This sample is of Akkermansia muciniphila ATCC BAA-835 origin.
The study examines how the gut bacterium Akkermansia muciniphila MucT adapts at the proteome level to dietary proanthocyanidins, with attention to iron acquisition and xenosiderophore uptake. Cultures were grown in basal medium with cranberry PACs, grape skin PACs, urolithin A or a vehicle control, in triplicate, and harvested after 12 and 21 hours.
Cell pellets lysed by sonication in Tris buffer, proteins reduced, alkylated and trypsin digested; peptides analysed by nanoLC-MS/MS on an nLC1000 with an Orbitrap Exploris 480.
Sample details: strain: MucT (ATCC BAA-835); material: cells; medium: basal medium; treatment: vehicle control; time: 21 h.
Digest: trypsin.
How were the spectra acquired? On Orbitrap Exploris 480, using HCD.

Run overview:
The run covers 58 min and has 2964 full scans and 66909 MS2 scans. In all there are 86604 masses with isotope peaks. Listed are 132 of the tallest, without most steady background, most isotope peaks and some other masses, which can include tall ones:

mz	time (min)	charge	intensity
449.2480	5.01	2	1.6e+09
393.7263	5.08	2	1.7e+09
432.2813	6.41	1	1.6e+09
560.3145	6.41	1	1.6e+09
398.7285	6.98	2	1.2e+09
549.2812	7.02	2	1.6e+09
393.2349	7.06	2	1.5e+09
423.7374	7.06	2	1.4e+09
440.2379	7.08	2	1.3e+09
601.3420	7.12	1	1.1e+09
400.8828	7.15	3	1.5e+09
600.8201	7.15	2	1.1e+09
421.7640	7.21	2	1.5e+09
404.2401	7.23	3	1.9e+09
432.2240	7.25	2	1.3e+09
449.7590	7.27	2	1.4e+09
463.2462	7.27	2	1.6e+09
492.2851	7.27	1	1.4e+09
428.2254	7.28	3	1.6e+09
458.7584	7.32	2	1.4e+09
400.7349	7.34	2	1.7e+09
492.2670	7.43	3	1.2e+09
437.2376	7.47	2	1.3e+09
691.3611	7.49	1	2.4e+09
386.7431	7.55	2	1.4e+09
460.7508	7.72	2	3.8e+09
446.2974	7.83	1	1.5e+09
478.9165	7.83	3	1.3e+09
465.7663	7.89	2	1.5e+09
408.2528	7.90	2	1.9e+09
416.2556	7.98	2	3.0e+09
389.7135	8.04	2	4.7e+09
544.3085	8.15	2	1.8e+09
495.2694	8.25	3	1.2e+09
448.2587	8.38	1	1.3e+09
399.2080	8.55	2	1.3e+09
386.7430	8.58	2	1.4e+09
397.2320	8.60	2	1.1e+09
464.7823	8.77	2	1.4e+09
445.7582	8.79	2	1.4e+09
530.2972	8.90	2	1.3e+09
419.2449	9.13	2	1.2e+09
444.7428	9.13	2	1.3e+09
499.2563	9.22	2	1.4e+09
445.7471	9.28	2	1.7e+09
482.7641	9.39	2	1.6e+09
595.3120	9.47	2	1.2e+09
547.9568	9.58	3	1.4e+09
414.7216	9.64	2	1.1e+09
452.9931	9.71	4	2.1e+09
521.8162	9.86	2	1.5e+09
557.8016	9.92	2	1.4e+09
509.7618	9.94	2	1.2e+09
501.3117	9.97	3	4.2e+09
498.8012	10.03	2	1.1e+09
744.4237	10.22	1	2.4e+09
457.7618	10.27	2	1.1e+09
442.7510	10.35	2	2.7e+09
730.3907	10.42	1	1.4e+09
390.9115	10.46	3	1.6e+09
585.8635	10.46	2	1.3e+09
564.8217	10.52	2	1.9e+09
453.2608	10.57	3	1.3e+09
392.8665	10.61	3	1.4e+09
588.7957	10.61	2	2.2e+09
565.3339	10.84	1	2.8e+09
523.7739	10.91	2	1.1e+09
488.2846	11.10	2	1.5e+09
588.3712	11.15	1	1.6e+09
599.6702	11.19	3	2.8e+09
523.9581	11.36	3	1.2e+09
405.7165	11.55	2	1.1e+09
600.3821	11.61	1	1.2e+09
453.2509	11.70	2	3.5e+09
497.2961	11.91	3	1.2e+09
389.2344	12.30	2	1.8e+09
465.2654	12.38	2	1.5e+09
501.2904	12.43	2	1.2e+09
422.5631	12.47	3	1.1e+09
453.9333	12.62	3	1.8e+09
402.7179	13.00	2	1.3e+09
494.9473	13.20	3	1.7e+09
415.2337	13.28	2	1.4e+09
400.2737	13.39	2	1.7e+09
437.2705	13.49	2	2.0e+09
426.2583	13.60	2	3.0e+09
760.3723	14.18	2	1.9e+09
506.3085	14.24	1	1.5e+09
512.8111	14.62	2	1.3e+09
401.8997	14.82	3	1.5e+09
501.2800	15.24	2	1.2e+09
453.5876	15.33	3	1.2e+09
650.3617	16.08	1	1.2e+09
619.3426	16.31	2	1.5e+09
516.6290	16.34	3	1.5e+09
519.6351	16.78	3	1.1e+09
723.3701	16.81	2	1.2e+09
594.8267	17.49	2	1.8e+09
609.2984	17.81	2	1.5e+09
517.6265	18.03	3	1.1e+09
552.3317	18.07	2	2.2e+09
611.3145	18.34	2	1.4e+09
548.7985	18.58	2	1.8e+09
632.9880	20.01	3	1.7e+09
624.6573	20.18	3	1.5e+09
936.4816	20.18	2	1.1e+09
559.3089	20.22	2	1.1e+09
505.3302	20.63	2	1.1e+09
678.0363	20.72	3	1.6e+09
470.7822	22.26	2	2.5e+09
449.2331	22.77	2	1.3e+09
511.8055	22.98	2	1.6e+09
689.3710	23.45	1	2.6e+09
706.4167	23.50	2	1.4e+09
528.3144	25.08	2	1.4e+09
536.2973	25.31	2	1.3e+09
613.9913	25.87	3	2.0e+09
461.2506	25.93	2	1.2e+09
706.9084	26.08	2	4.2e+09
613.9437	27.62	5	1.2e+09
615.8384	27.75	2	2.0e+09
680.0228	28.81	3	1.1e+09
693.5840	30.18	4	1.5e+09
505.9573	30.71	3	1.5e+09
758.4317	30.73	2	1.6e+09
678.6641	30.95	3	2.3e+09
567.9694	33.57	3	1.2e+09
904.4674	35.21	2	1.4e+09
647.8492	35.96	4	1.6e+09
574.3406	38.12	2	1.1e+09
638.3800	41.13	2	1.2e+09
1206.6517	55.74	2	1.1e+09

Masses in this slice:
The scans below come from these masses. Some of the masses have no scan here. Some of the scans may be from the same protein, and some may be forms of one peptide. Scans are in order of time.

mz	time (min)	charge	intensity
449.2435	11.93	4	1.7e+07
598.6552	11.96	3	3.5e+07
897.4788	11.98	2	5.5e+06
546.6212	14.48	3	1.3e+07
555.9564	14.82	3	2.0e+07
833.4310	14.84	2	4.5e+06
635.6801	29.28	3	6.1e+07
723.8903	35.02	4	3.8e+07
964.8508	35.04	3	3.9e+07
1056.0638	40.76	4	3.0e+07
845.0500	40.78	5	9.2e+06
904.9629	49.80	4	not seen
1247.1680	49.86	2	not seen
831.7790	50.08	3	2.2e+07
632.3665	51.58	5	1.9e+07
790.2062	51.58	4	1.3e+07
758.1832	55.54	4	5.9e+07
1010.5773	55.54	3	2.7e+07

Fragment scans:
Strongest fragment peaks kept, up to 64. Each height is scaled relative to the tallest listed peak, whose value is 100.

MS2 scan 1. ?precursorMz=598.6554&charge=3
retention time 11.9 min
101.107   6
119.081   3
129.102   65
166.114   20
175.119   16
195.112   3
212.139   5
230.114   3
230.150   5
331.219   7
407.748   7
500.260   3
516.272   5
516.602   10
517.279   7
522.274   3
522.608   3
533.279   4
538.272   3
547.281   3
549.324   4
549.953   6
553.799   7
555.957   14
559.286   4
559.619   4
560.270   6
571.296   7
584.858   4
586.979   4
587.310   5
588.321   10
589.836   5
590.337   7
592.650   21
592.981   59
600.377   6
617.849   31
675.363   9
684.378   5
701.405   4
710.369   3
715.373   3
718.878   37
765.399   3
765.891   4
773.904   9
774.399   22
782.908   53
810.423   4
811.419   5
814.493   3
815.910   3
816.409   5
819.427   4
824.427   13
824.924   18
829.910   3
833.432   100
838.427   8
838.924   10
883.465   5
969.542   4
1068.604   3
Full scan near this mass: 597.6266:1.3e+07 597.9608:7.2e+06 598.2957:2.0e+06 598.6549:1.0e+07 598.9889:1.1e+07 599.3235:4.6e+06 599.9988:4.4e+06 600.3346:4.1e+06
Interpretation: KTQSDKYELIAGERR
Est. probability: 0.99
Alternative assignments: n/a
Explained peaks: 833.432 (y14++); 592.981 (precursor-NH3+++); 782.908 (y13++); 718.878 (y12++); 617.849 (y10++); 774.399 (y13-NH3++); 592.650 (precursor-H2O+++); 166.114 (y2++); 824.924 (y14-NH3++); 175.119 (y1); 555.957 (y14+++); 824.427 (y14-H2O++); 588.321 (y5); 675.363 (y11++); 773.904 (y13-H2O++); 407.748 (y7++); 571.296 (y5-NH3); 517.279 (y4); 331.219 (y2); 553.799 (y9++); 101.107 (a1); 560.270 (b5); 230.150 (b2); 212.139 (b2-H2O); 684.378 (y6-NH3); 810.423 (b14++); 701.405 (y6); 500.260 (y4-NH3); 710.369 (y12-NH3++); 522.608 (y13+++ isotope); 538.272 (b9-H2O++); 230.114 (int. TQ); 547.281 (b9++); 522.274 (y13+++); 814.493 (y7)

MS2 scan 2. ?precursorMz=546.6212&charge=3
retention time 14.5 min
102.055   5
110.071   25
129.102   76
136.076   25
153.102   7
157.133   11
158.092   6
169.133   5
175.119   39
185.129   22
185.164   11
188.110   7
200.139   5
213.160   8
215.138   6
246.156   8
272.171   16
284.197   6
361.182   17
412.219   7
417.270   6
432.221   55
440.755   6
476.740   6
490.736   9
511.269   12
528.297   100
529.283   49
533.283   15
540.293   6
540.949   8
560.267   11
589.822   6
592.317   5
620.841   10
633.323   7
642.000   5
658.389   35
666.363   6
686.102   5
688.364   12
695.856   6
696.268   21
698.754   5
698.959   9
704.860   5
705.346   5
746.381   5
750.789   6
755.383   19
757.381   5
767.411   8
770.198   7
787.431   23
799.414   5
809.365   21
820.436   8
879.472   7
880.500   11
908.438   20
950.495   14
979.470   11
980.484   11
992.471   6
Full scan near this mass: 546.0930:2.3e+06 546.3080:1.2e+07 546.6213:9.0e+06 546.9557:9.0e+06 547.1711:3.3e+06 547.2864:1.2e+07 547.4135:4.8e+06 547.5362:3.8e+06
Relative to scan 1, the neutral mass is about 156.10 Da lighter. The peaks in common include that scan's b5 and y1. Shifted by that mass, divided by the ion's charge: scan 1's y4 to 361.182 (y3 here), y5 to 432.221 (y4 here), y7 to 658.389 (y6 here), y13++ to 704.860 (y12++ here), y14++ to 755.383 (y13++ here).
Interpretation: KTQSDKYELIAGER
Est. probability: 0.99
Alternative assignments: n/a
Explained peaks: 432.221 (y4); 175.119 (y1); 658.389 (y6); 136.076 (imm. Y); 787.431 (y7); 755.383 (y13++); 361.182 (y3); 950.495 (y8); 688.364 (b6); 560.267 (b5); 490.736 (b8++); 540.949 (precursor-NH3+++); 158.092 (y1-NH3); 695.856 (y12-H2O++); 704.860 (y12++); 746.381 (y13-H2O++); 102.055 (imm. E)

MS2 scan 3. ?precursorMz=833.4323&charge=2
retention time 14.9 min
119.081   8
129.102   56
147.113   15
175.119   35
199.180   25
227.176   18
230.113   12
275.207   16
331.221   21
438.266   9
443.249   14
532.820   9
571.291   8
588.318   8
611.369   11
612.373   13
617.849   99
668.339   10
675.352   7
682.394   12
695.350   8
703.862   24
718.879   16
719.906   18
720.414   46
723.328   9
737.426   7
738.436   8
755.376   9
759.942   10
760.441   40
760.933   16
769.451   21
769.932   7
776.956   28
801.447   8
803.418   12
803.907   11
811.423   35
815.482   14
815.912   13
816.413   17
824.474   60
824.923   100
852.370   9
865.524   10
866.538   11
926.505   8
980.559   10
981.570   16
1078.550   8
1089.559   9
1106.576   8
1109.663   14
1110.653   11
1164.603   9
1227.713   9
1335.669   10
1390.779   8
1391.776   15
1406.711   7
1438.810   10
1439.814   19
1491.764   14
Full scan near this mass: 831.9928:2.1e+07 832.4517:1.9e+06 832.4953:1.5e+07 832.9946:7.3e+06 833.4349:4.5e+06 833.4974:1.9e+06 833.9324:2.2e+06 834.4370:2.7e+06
Against scan 1, this peptide measures about 128.09 Da lighter. Shared peaks include that scan's y1, y2, y5, y10++, y11++ and y12++.
Interpretation: TQSDKYELIAGERR
Est. probability: 0.99
Alternative assignments: n/a
Explained peaks: 824.923 (precursor-NH3++); 617.849 (y10++); 175.119 (y1); 331.221 (y2); 718.879 (y12++); 1491.764 (b13); 230.113 (b2); 723.328 (b6); 852.370 (b7); 1089.559 (y9-NH3); 926.505 (y8-NH3); 1106.576 (y9); 1078.550 (b9); 571.291 (y5-NH3); 588.318 (y5); 675.352 (y11++)

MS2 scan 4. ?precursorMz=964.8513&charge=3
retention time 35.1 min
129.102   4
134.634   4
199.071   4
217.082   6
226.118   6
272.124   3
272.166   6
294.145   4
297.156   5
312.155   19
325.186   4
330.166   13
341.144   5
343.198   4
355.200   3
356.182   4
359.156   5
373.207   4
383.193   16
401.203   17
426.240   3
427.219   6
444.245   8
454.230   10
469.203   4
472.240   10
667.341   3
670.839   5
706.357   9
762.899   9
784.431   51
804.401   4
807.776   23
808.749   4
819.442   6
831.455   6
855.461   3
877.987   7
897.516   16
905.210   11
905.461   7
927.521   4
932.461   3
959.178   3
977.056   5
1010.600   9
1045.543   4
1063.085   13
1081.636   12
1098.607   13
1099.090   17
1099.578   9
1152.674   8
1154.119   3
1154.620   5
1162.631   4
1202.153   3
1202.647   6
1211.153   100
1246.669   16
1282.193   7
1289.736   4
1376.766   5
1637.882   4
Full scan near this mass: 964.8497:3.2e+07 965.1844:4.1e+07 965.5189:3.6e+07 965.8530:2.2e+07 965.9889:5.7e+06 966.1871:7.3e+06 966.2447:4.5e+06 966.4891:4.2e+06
Interpretation: ESLAAPQAGDVVHQLSHAAIIPSSLQPR
Est. probability: 0.99
Alternative assignments: n/a
Explained peaks: 1211.153 (y23++); 784.431 (y7); 312.155 (b3-H2O); 401.203 (b4); 1246.669 (y24++); 897.516 (y8); 383.193 (b4-H2O); 1098.607 (y21++); 1063.085 (y20++); 330.166 (b3); 1081.636 (y10); 454.230 (b5-H2O); 472.240 (b5); 1010.600 (y9); 444.245 (a5); 1152.674 (y11); 1282.193 (y25++); 877.987 (y16++); 226.118 (int. PQ); 1202.647 (y23-NH3++); 217.082 (b2); 297.156 (int. APQ); 1154.620 (y22-NH3++ isotope); 977.056 (y18++); 1376.766 (y13); 199.071 (b2-H2O); 343.198 (int. SLAA); 469.203 (int. PQAGD); 373.207 (a4); 1289.736 (y12); 927.521 (y17++); 1162.631 (y22++); 1154.119 (y22-NH3++); 272.124 (int. GDV); 959.178 (precursor-NH3+++); 1202.153 (y23-H2O++)

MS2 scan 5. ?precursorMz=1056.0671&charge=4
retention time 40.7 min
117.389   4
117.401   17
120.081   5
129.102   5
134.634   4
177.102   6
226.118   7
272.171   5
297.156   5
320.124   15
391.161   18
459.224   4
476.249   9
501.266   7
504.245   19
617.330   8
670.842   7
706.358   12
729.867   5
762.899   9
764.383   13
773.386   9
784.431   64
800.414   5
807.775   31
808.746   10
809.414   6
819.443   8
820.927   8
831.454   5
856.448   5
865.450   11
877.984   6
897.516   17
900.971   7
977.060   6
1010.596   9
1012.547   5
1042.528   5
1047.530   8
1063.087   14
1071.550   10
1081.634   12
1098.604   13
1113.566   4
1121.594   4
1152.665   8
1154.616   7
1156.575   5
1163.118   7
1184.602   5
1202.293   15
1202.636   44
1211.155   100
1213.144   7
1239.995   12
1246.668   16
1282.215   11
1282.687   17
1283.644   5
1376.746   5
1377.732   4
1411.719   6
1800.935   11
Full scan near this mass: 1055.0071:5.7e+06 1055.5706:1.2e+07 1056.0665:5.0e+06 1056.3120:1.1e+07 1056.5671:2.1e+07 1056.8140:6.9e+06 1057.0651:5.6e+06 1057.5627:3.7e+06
Compared with scan 4, the neutral mass is about 1328.71 Da heavier. The peaks in common include scan 4's y13, y16++, y18++, y20++, y21++, y23++, y24++ and y25++. Shifted by that mass: that scan's b5 to 1800.935 (b17 here).
Interpretation: GFDALINQNLSRESLAAPQAGDVVHQLSHAAIIPSSLQPR
Est. probability: 0.90
Alternative assignments: n/a
Explained peaks: 1211.155 (y23++); 784.431 (y7); 1202.636 (y23-NH3++); 807.775 (y23+++); 504.245 (b5); 391.161 (b4); 897.516 (y8); 1246.668 (y24++); 320.124 (b3); 1202.293 (y34+++); 1063.087 (y20++); 1098.604 (y21++); 764.383 (b14-H2O++); 1081.634 (y10); 1239.995 (y35+++); 1282.215 (y25++); 865.450 (b16++); 1800.935 (b17); 1010.596 (y9); 476.249 (a5); 773.386 (b14++); 820.927 (b15-H2O++); 1152.665 (y11); 617.330 (b6); 1047.530 (b30+++); 226.118 (int. PQ); 900.971 (b17++); 177.102 (a2); 877.984 (y16++); 977.060 (y18++); 831.454 (y24+++); 856.448 (b16-H2O++); 120.081 (imm. F); 297.156 (int. APQ); 1156.575 (b11-NH3); 272.171 (y2); 1184.602 (b23++); 1376.746 (y13); 729.867 (b13++); 1121.594 (y32+++)

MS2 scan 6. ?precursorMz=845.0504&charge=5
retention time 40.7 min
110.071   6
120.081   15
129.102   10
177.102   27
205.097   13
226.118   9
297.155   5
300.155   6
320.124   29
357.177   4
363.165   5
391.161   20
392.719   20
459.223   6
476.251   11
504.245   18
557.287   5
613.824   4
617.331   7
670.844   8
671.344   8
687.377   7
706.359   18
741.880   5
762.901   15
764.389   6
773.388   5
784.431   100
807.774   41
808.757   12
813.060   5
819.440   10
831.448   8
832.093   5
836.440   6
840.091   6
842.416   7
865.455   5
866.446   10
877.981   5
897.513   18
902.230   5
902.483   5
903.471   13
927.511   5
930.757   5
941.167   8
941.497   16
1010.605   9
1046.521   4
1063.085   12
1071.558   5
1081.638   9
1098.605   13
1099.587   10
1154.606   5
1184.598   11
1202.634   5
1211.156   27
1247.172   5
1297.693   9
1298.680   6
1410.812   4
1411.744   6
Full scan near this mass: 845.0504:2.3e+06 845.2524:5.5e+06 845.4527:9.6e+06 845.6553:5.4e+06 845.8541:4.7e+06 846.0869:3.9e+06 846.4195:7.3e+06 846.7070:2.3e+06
Same neutral mass as scan 5, in a different charge state and at about the same time. The peaks in common include scan 5's y9, y10, y16++, y20++, y21++, y23++, y23+++ and y24+++.
Interpretation: GFDALINQNLSRESLAAPQAGDVVHQLSHAAIIPSSLQPR
Est. probability: 0.90
Alternative assignments: n/a
Explained peaks: 784.431 (y7); 807.774 (y23+++); 320.124 (b3); 177.102 (a2); 1211.156 (y23++); 391.161 (b4); 392.719 (y7++); 504.245 (b5); 897.513 (y8); 120.081 (imm. F); 205.097 (b2); 1098.605 (y21++); 1063.085 (y20++); 476.251 (a5); 1184.598 (b23++); 226.118 (int. PQ); 1010.605 (y9); 1081.638 (y10); 831.448 (y24+++); 617.331 (b6); 687.377 (y6); 110.071 (imm. H); 764.389 (b14-H2O++); 300.155 (int. DAL); 877.981 (y16++); 363.165 (a4); 927.511 (y17++); 773.388 (b14++); 865.455 (b16++); 297.155 (int. APQ); 1202.634 (y23-NH3++)

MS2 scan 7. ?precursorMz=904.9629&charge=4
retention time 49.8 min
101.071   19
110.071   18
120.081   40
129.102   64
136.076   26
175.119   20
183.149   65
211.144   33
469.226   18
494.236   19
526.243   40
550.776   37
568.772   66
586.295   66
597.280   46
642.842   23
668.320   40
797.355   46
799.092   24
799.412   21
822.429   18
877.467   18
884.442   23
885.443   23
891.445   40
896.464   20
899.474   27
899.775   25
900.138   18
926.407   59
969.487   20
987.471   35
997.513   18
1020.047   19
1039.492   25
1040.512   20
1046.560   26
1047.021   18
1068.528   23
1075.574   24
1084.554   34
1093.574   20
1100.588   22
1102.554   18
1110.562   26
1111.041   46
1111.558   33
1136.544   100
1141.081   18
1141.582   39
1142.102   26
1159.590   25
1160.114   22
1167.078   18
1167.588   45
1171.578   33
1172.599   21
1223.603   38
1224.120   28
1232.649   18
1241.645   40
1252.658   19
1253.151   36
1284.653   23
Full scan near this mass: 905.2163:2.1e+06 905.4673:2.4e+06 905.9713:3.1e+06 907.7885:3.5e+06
Interpretation: EASDKDVLELALIENLQRENLSPLEEAAGYMR
Est. probability: 0.99
Alternative assignments: n/a
Explained peaks: 1136.544 (y10); 586.295 (b11++); 568.772 (y10++); 183.149 (int. PL-CO); 926.407 (y8); 797.355 (y7); 597.280 (y5); 1167.588 (y20++ isotope); 668.320 (y6); 526.243 (y4); 1141.582 (b20++ isotope); 1223.603 (y21++); 550.776 (b10++); 987.471 (b9); 211.144 (int. PL); 1171.578 (b11); 1110.562 (y19++); 136.076 (imm. Y); 1039.492 (y9); 642.842 (b12++); 1284.653 (b12); 175.119 (y1); 494.236 (b9++); 101.071 (imm. Q); 1141.081 (b20++); 877.467 (b16++); 469.226 (y3); 1232.649 (b22-NH3++); 1167.078 (y20++)

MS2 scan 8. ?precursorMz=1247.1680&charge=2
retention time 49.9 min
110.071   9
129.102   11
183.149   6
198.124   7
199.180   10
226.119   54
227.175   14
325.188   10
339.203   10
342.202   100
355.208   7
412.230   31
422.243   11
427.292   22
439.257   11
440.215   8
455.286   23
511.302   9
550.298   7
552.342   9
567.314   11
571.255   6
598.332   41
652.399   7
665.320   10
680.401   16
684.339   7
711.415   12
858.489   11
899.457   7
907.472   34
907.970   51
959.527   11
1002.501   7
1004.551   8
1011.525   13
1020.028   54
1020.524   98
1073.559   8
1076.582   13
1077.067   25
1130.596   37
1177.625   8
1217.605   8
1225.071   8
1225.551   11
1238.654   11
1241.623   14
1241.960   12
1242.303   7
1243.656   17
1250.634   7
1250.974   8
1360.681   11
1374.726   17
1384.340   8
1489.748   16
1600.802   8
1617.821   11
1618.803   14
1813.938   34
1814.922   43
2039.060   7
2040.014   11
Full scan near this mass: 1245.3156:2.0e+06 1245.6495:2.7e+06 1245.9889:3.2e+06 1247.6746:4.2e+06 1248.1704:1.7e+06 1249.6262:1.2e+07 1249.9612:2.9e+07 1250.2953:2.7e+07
Interpretation: LLDLPQPVQDMLGNTFISVGHAK
Est. probability: 0.99
Alternative assignments: n/a
Explained peaks: 342.202 (b3); 1020.524 (y19++ isotope); 1020.028 (y19++); 226.119 (int. PQ); 907.970 (y17++ isotope); 598.332 (y6); 1130.596 (y11); 907.472 (y17++); 1813.938 (y17); 412.230 (y4); 455.286 (b4); 427.292 (a4); 1374.726 (y13); 1243.656 (y12); 1489.748 (y14); 680.401 (b6); 227.175 (b2); 1618.803 (b15-NH3); 1076.582 (y20++); 1011.525 (y19-NH3++); 711.415 (y7); 1238.654 (precursor-NH3++); 129.102 (y1-H2O); 422.243 (int. PQPV); 1617.821 (y15); 959.527 (y9); 439.257 (int. LDLP); 858.489 (y8); 325.188 (int. QPV); 199.180 (a2); 339.203 (int. LPQ); 511.302 (y5); 110.071 (imm. H); 552.342 (b5); 1073.559 (y10); 440.215 (int. PVQD); 1600.802 (y15-NH3); 355.208 (y3); 684.339 (int. PVQDML); 2039.060 (y19); 198.124 (int. PQ-CO); 652.399 (a6); 550.298 (int. PQPVQ); 1250.634 (b11); 571.255 (int. PVQDM)

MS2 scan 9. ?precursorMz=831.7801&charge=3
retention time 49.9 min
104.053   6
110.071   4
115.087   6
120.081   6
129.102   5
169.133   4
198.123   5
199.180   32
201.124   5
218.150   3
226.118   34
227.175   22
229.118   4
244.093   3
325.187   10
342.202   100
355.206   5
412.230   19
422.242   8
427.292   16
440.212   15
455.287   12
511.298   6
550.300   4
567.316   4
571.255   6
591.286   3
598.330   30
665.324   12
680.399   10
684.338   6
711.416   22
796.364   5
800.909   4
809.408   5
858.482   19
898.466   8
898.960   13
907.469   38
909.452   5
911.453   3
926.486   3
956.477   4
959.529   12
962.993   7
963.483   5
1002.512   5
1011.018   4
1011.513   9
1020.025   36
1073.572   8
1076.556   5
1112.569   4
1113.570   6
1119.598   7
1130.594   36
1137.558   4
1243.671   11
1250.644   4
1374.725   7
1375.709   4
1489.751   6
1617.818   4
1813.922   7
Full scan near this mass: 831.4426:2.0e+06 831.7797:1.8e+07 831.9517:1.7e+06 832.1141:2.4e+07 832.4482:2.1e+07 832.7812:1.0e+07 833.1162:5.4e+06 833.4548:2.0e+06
The same neutral mass as scan 8, at another charge and at about the same time. The peaks in common include that scan's y11, y12, y13, y14, y15, y17, y17++ and y19++.
Interpretation: LLDLPQPVQDMLGNTFISVGHAK
Est. probability: 0.99
Alternative assignments: n/a
Explained peaks: 342.202 (b3); 907.469 (y17++); 1130.594 (y11); 1020.025 (y19++); 226.118 (int. PQ); 199.180 (a2); 598.330 (y6); 711.416 (y7); 227.175 (b2); 858.482 (y8); 412.230 (y4); 427.292 (a4); 440.212 (int. PVQD); 898.960 (y17-NH3++); 959.529 (y9); 455.287 (b4); 665.324 (int. PQPVQD); 1243.671 (y12); 325.187 (int. QPV); 680.399 (b6); 1011.513 (y19-NH3++); 422.242 (int. PQPV); 898.466 (y17-H2O++); 1073.572 (y10); 1119.598 (b10); 1813.922 (y17); 1374.725 (y13); 962.993 (y18-NH3++); 1113.570 (y11-NH3); 571.255 (int. PVQDM); 684.338 (int. PVQDML); 1489.751 (y14); 511.298 (y5); 104.053 (imm. M); 120.081 (imm. F); 201.124 (y2-NH3); 355.206 (y3); 1076.556 (y20++); 198.123 (int. PQ-CO); 809.408 (y15++); 129.102 (y1-H2O); 1617.818 (y15); 229.118 (int. LD); 110.071 (imm. H); 1112.569 (y11-H2O); 550.300 (int. PQPVQ); 1011.018 (y19-H2O++); 1250.644 (b11); 244.093 (int. QD); 218.150 (y2)

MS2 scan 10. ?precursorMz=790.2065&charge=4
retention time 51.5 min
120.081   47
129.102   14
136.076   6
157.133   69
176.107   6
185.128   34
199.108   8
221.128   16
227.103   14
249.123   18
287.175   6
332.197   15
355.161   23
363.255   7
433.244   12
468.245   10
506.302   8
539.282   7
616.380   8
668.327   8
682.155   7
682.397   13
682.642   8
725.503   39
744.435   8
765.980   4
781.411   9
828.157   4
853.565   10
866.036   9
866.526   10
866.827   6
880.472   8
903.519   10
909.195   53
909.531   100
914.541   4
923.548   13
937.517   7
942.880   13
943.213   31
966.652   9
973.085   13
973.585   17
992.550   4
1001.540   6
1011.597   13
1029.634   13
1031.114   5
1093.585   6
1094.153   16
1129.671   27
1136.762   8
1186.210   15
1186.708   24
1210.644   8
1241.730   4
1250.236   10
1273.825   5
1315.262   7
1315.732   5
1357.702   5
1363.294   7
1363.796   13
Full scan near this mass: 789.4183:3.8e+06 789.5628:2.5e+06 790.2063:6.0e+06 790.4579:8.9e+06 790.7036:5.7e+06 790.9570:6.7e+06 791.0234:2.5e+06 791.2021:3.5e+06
Interpretation: AIFTPEQLAELVDSIKEHGIIQPLIVRK
Est. probability: 0.99
Alternative assignments: n/a
Explained peaks: 909.531 (y24+++ isotope); 157.133 (a2); 909.195 (y24+++); 120.081 (imm. F); 725.503 (y6); 185.128 (b2); 943.213 (y25+++ isotope); 1129.671 (y20++); 1186.708 (y21++ isotope); 355.161 (int. PEQ); 249.123 (int. FT); 973.585 (y17++ isotope); 1094.153 (y19++); 221.128 (int. FT-CO); 1186.210 (y21++); 332.197 (b3); 227.103 (int. PE); 129.102 (y1-H2O); 1029.634 (y18++); 1363.796 (y24++ isotope); 973.085 (y17++); 923.548 (y16++); 942.880 (y25+++); 433.244 (b4); 853.565 (y7); 1250.236 (y22++); 468.245 (int. PEQL); 966.652 (y8); 866.036 (y15++); 199.108 (int. TP); 1136.762 (y10); 668.327 (int. PEQLAE); 363.255 (y6++); 539.282 (int. PEQLA); 1363.294 (y24++); 1273.825 (y11); 1241.730 (y22-NH3++); 765.980 (y13++); 914.541 (y16-H2O++)
Likely also present: AFLELDHVSVVFPAVQGLLSAR/3 at m/z 790.11, with 616.380 (y6); 744.435 (y7); 1011.597 (y10); 1210.644 (b11)

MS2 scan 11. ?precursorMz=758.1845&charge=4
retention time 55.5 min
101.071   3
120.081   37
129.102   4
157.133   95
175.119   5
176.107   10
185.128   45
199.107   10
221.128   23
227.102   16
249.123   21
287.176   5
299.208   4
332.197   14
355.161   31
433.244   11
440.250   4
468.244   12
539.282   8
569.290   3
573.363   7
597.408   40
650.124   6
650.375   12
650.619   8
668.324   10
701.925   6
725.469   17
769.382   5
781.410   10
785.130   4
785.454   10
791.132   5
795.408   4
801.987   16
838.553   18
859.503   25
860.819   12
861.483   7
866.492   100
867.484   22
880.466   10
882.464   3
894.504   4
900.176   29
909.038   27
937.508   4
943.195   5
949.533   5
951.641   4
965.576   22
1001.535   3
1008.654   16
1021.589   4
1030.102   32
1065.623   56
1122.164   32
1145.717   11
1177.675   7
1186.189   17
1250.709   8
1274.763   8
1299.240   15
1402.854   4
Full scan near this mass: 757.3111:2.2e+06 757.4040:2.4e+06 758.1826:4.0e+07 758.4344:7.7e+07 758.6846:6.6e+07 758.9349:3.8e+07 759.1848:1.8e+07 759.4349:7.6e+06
Compared with scan 10, this peptide measures about 128.09 Da lighter. The peaks in common include scan 10's b2, b3 and b4. Shifted by that mass, divided by the ion's charge: that scan's y6 to 597.408 (y5 here), y6++ to 299.208 (y5++ here), y7 to 725.469 (y6 here), y8 to 838.553 (y7 here), y10 to 1008.654 (y9 here).
Interpretation: AIFTPEQLAELVDSIKEHGIIQPLIVR
Est. probability: 0.99
Alternative assignments: n/a
Explained peaks: 866.492 (y23+++); 157.133 (a2); 1065.623 (y19++); 185.128 (b2); 597.408 (y5); 120.081 (imm. F); 1030.102 (y18++); 1122.164 (y20++); 355.161 (int. PEQ); 900.176 (y24+++); 909.038 (y16++); 859.503 (y15++); 221.128 (int. FT-CO); 965.576 (y17++); 249.123 (int. FT); 838.553 (y7); 1186.189 (y21++); 725.469 (y6); 1008.654 (y9); 801.987 (y14++); 227.102 (int. PE); 1299.240 (y23++); 332.197 (b3); 468.244 (int. PEQL); 433.244 (b4); 1145.717 (y10); 199.107 (int. TP); 668.324 (int. PEQLAE); 1250.709 (y22++); 539.282 (int. PEQLA); 1274.763 (y11); 1177.675 (y21-NH3++); 573.363 (y10++); 701.925 (y12++); 791.132 (y21+++); 175.119 (y1); 769.382 (b7-H2O); 951.641 (y8); 1021.589 (y18-NH3++); 299.208 (y5++); 1402.854 (y12); 882.464 (b8-H2O); 101.071 (imm. Q)

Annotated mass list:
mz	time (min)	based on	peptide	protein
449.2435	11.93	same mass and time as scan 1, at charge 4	KTQSDKYELIAGERR	ParB-like partition protein (B2ULT3)
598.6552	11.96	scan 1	KTQSDKYELIAGERR	ParB-like partition protein (B2ULT3)
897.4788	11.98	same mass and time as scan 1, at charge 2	KTQSDKYELIAGERR	ParB-like partition protein (B2ULT3)
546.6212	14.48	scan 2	KTQSDKYELIAGER	ParB-like partition protein (B2ULT3)
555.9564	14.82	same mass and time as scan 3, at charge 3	TQSDKYELIAGERR	ParB-like partition protein (B2ULT3)
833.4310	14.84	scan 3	TQSDKYELIAGERR	ParB-like partition protein (B2ULT3)
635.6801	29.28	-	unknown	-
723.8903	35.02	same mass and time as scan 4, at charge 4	ESLAAPQAGDVVHQLSHAAIIPSSLQPR	ParB-like partition protein (B2ULT3)
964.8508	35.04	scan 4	ESLAAPQAGDVVHQLSHAAIIPSSLQPR	ParB-like partition protein (B2ULT3)
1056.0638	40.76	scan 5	GFDALINQNLSRESLAAPQAGDVVHQLSHAAIIPSSLQPR	ParB-like partition protein (B2ULT3)
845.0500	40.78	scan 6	GFDALINQNLSRESLAAPQAGDVVHQLSHAAIIPSSLQPR	ParB-like partition protein (B2ULT3)
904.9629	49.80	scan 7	EASDKDVLELALIENLQRENLSPLEEAAGYMR	ParB-like partition protein (B2ULT3)
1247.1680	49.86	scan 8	LLDLPQPVQDMLGNTFISVGHAK	ParB-like partition protein (B2ULT3)
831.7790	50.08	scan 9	LLDLPQPVQDMLGNTFISVGHAK	ParB-like partition protein (B2ULT3)
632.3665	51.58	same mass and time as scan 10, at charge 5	AIFTPEQLAELVDSIKEHGIIQPLIVRK	ParB-like partition protein (B2ULT3)
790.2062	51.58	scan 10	AIFTPEQLAELVDSIKEHGIIQPLIVRK	ParB-like partition protein (B2ULT3)
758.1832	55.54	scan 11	AIFTPEQLAELVDSIKEHGIIQPLIVR	ParB-like partition protein (B2ULT3)
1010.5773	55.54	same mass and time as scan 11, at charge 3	AIFTPEQLAELVDSIKEHGIIQPLIVR	ParB-like partition protein (B2ULT3)

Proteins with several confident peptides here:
- Scans 1, 2, 3, 4, 5, 6, 7, 8, 9, 10 and 11: 9 peptides of ParB-like partition protein (Amuc_0133, B2ULT3). These scans cover residues 9-90, 108-139 and 168-190 of its 294 residues.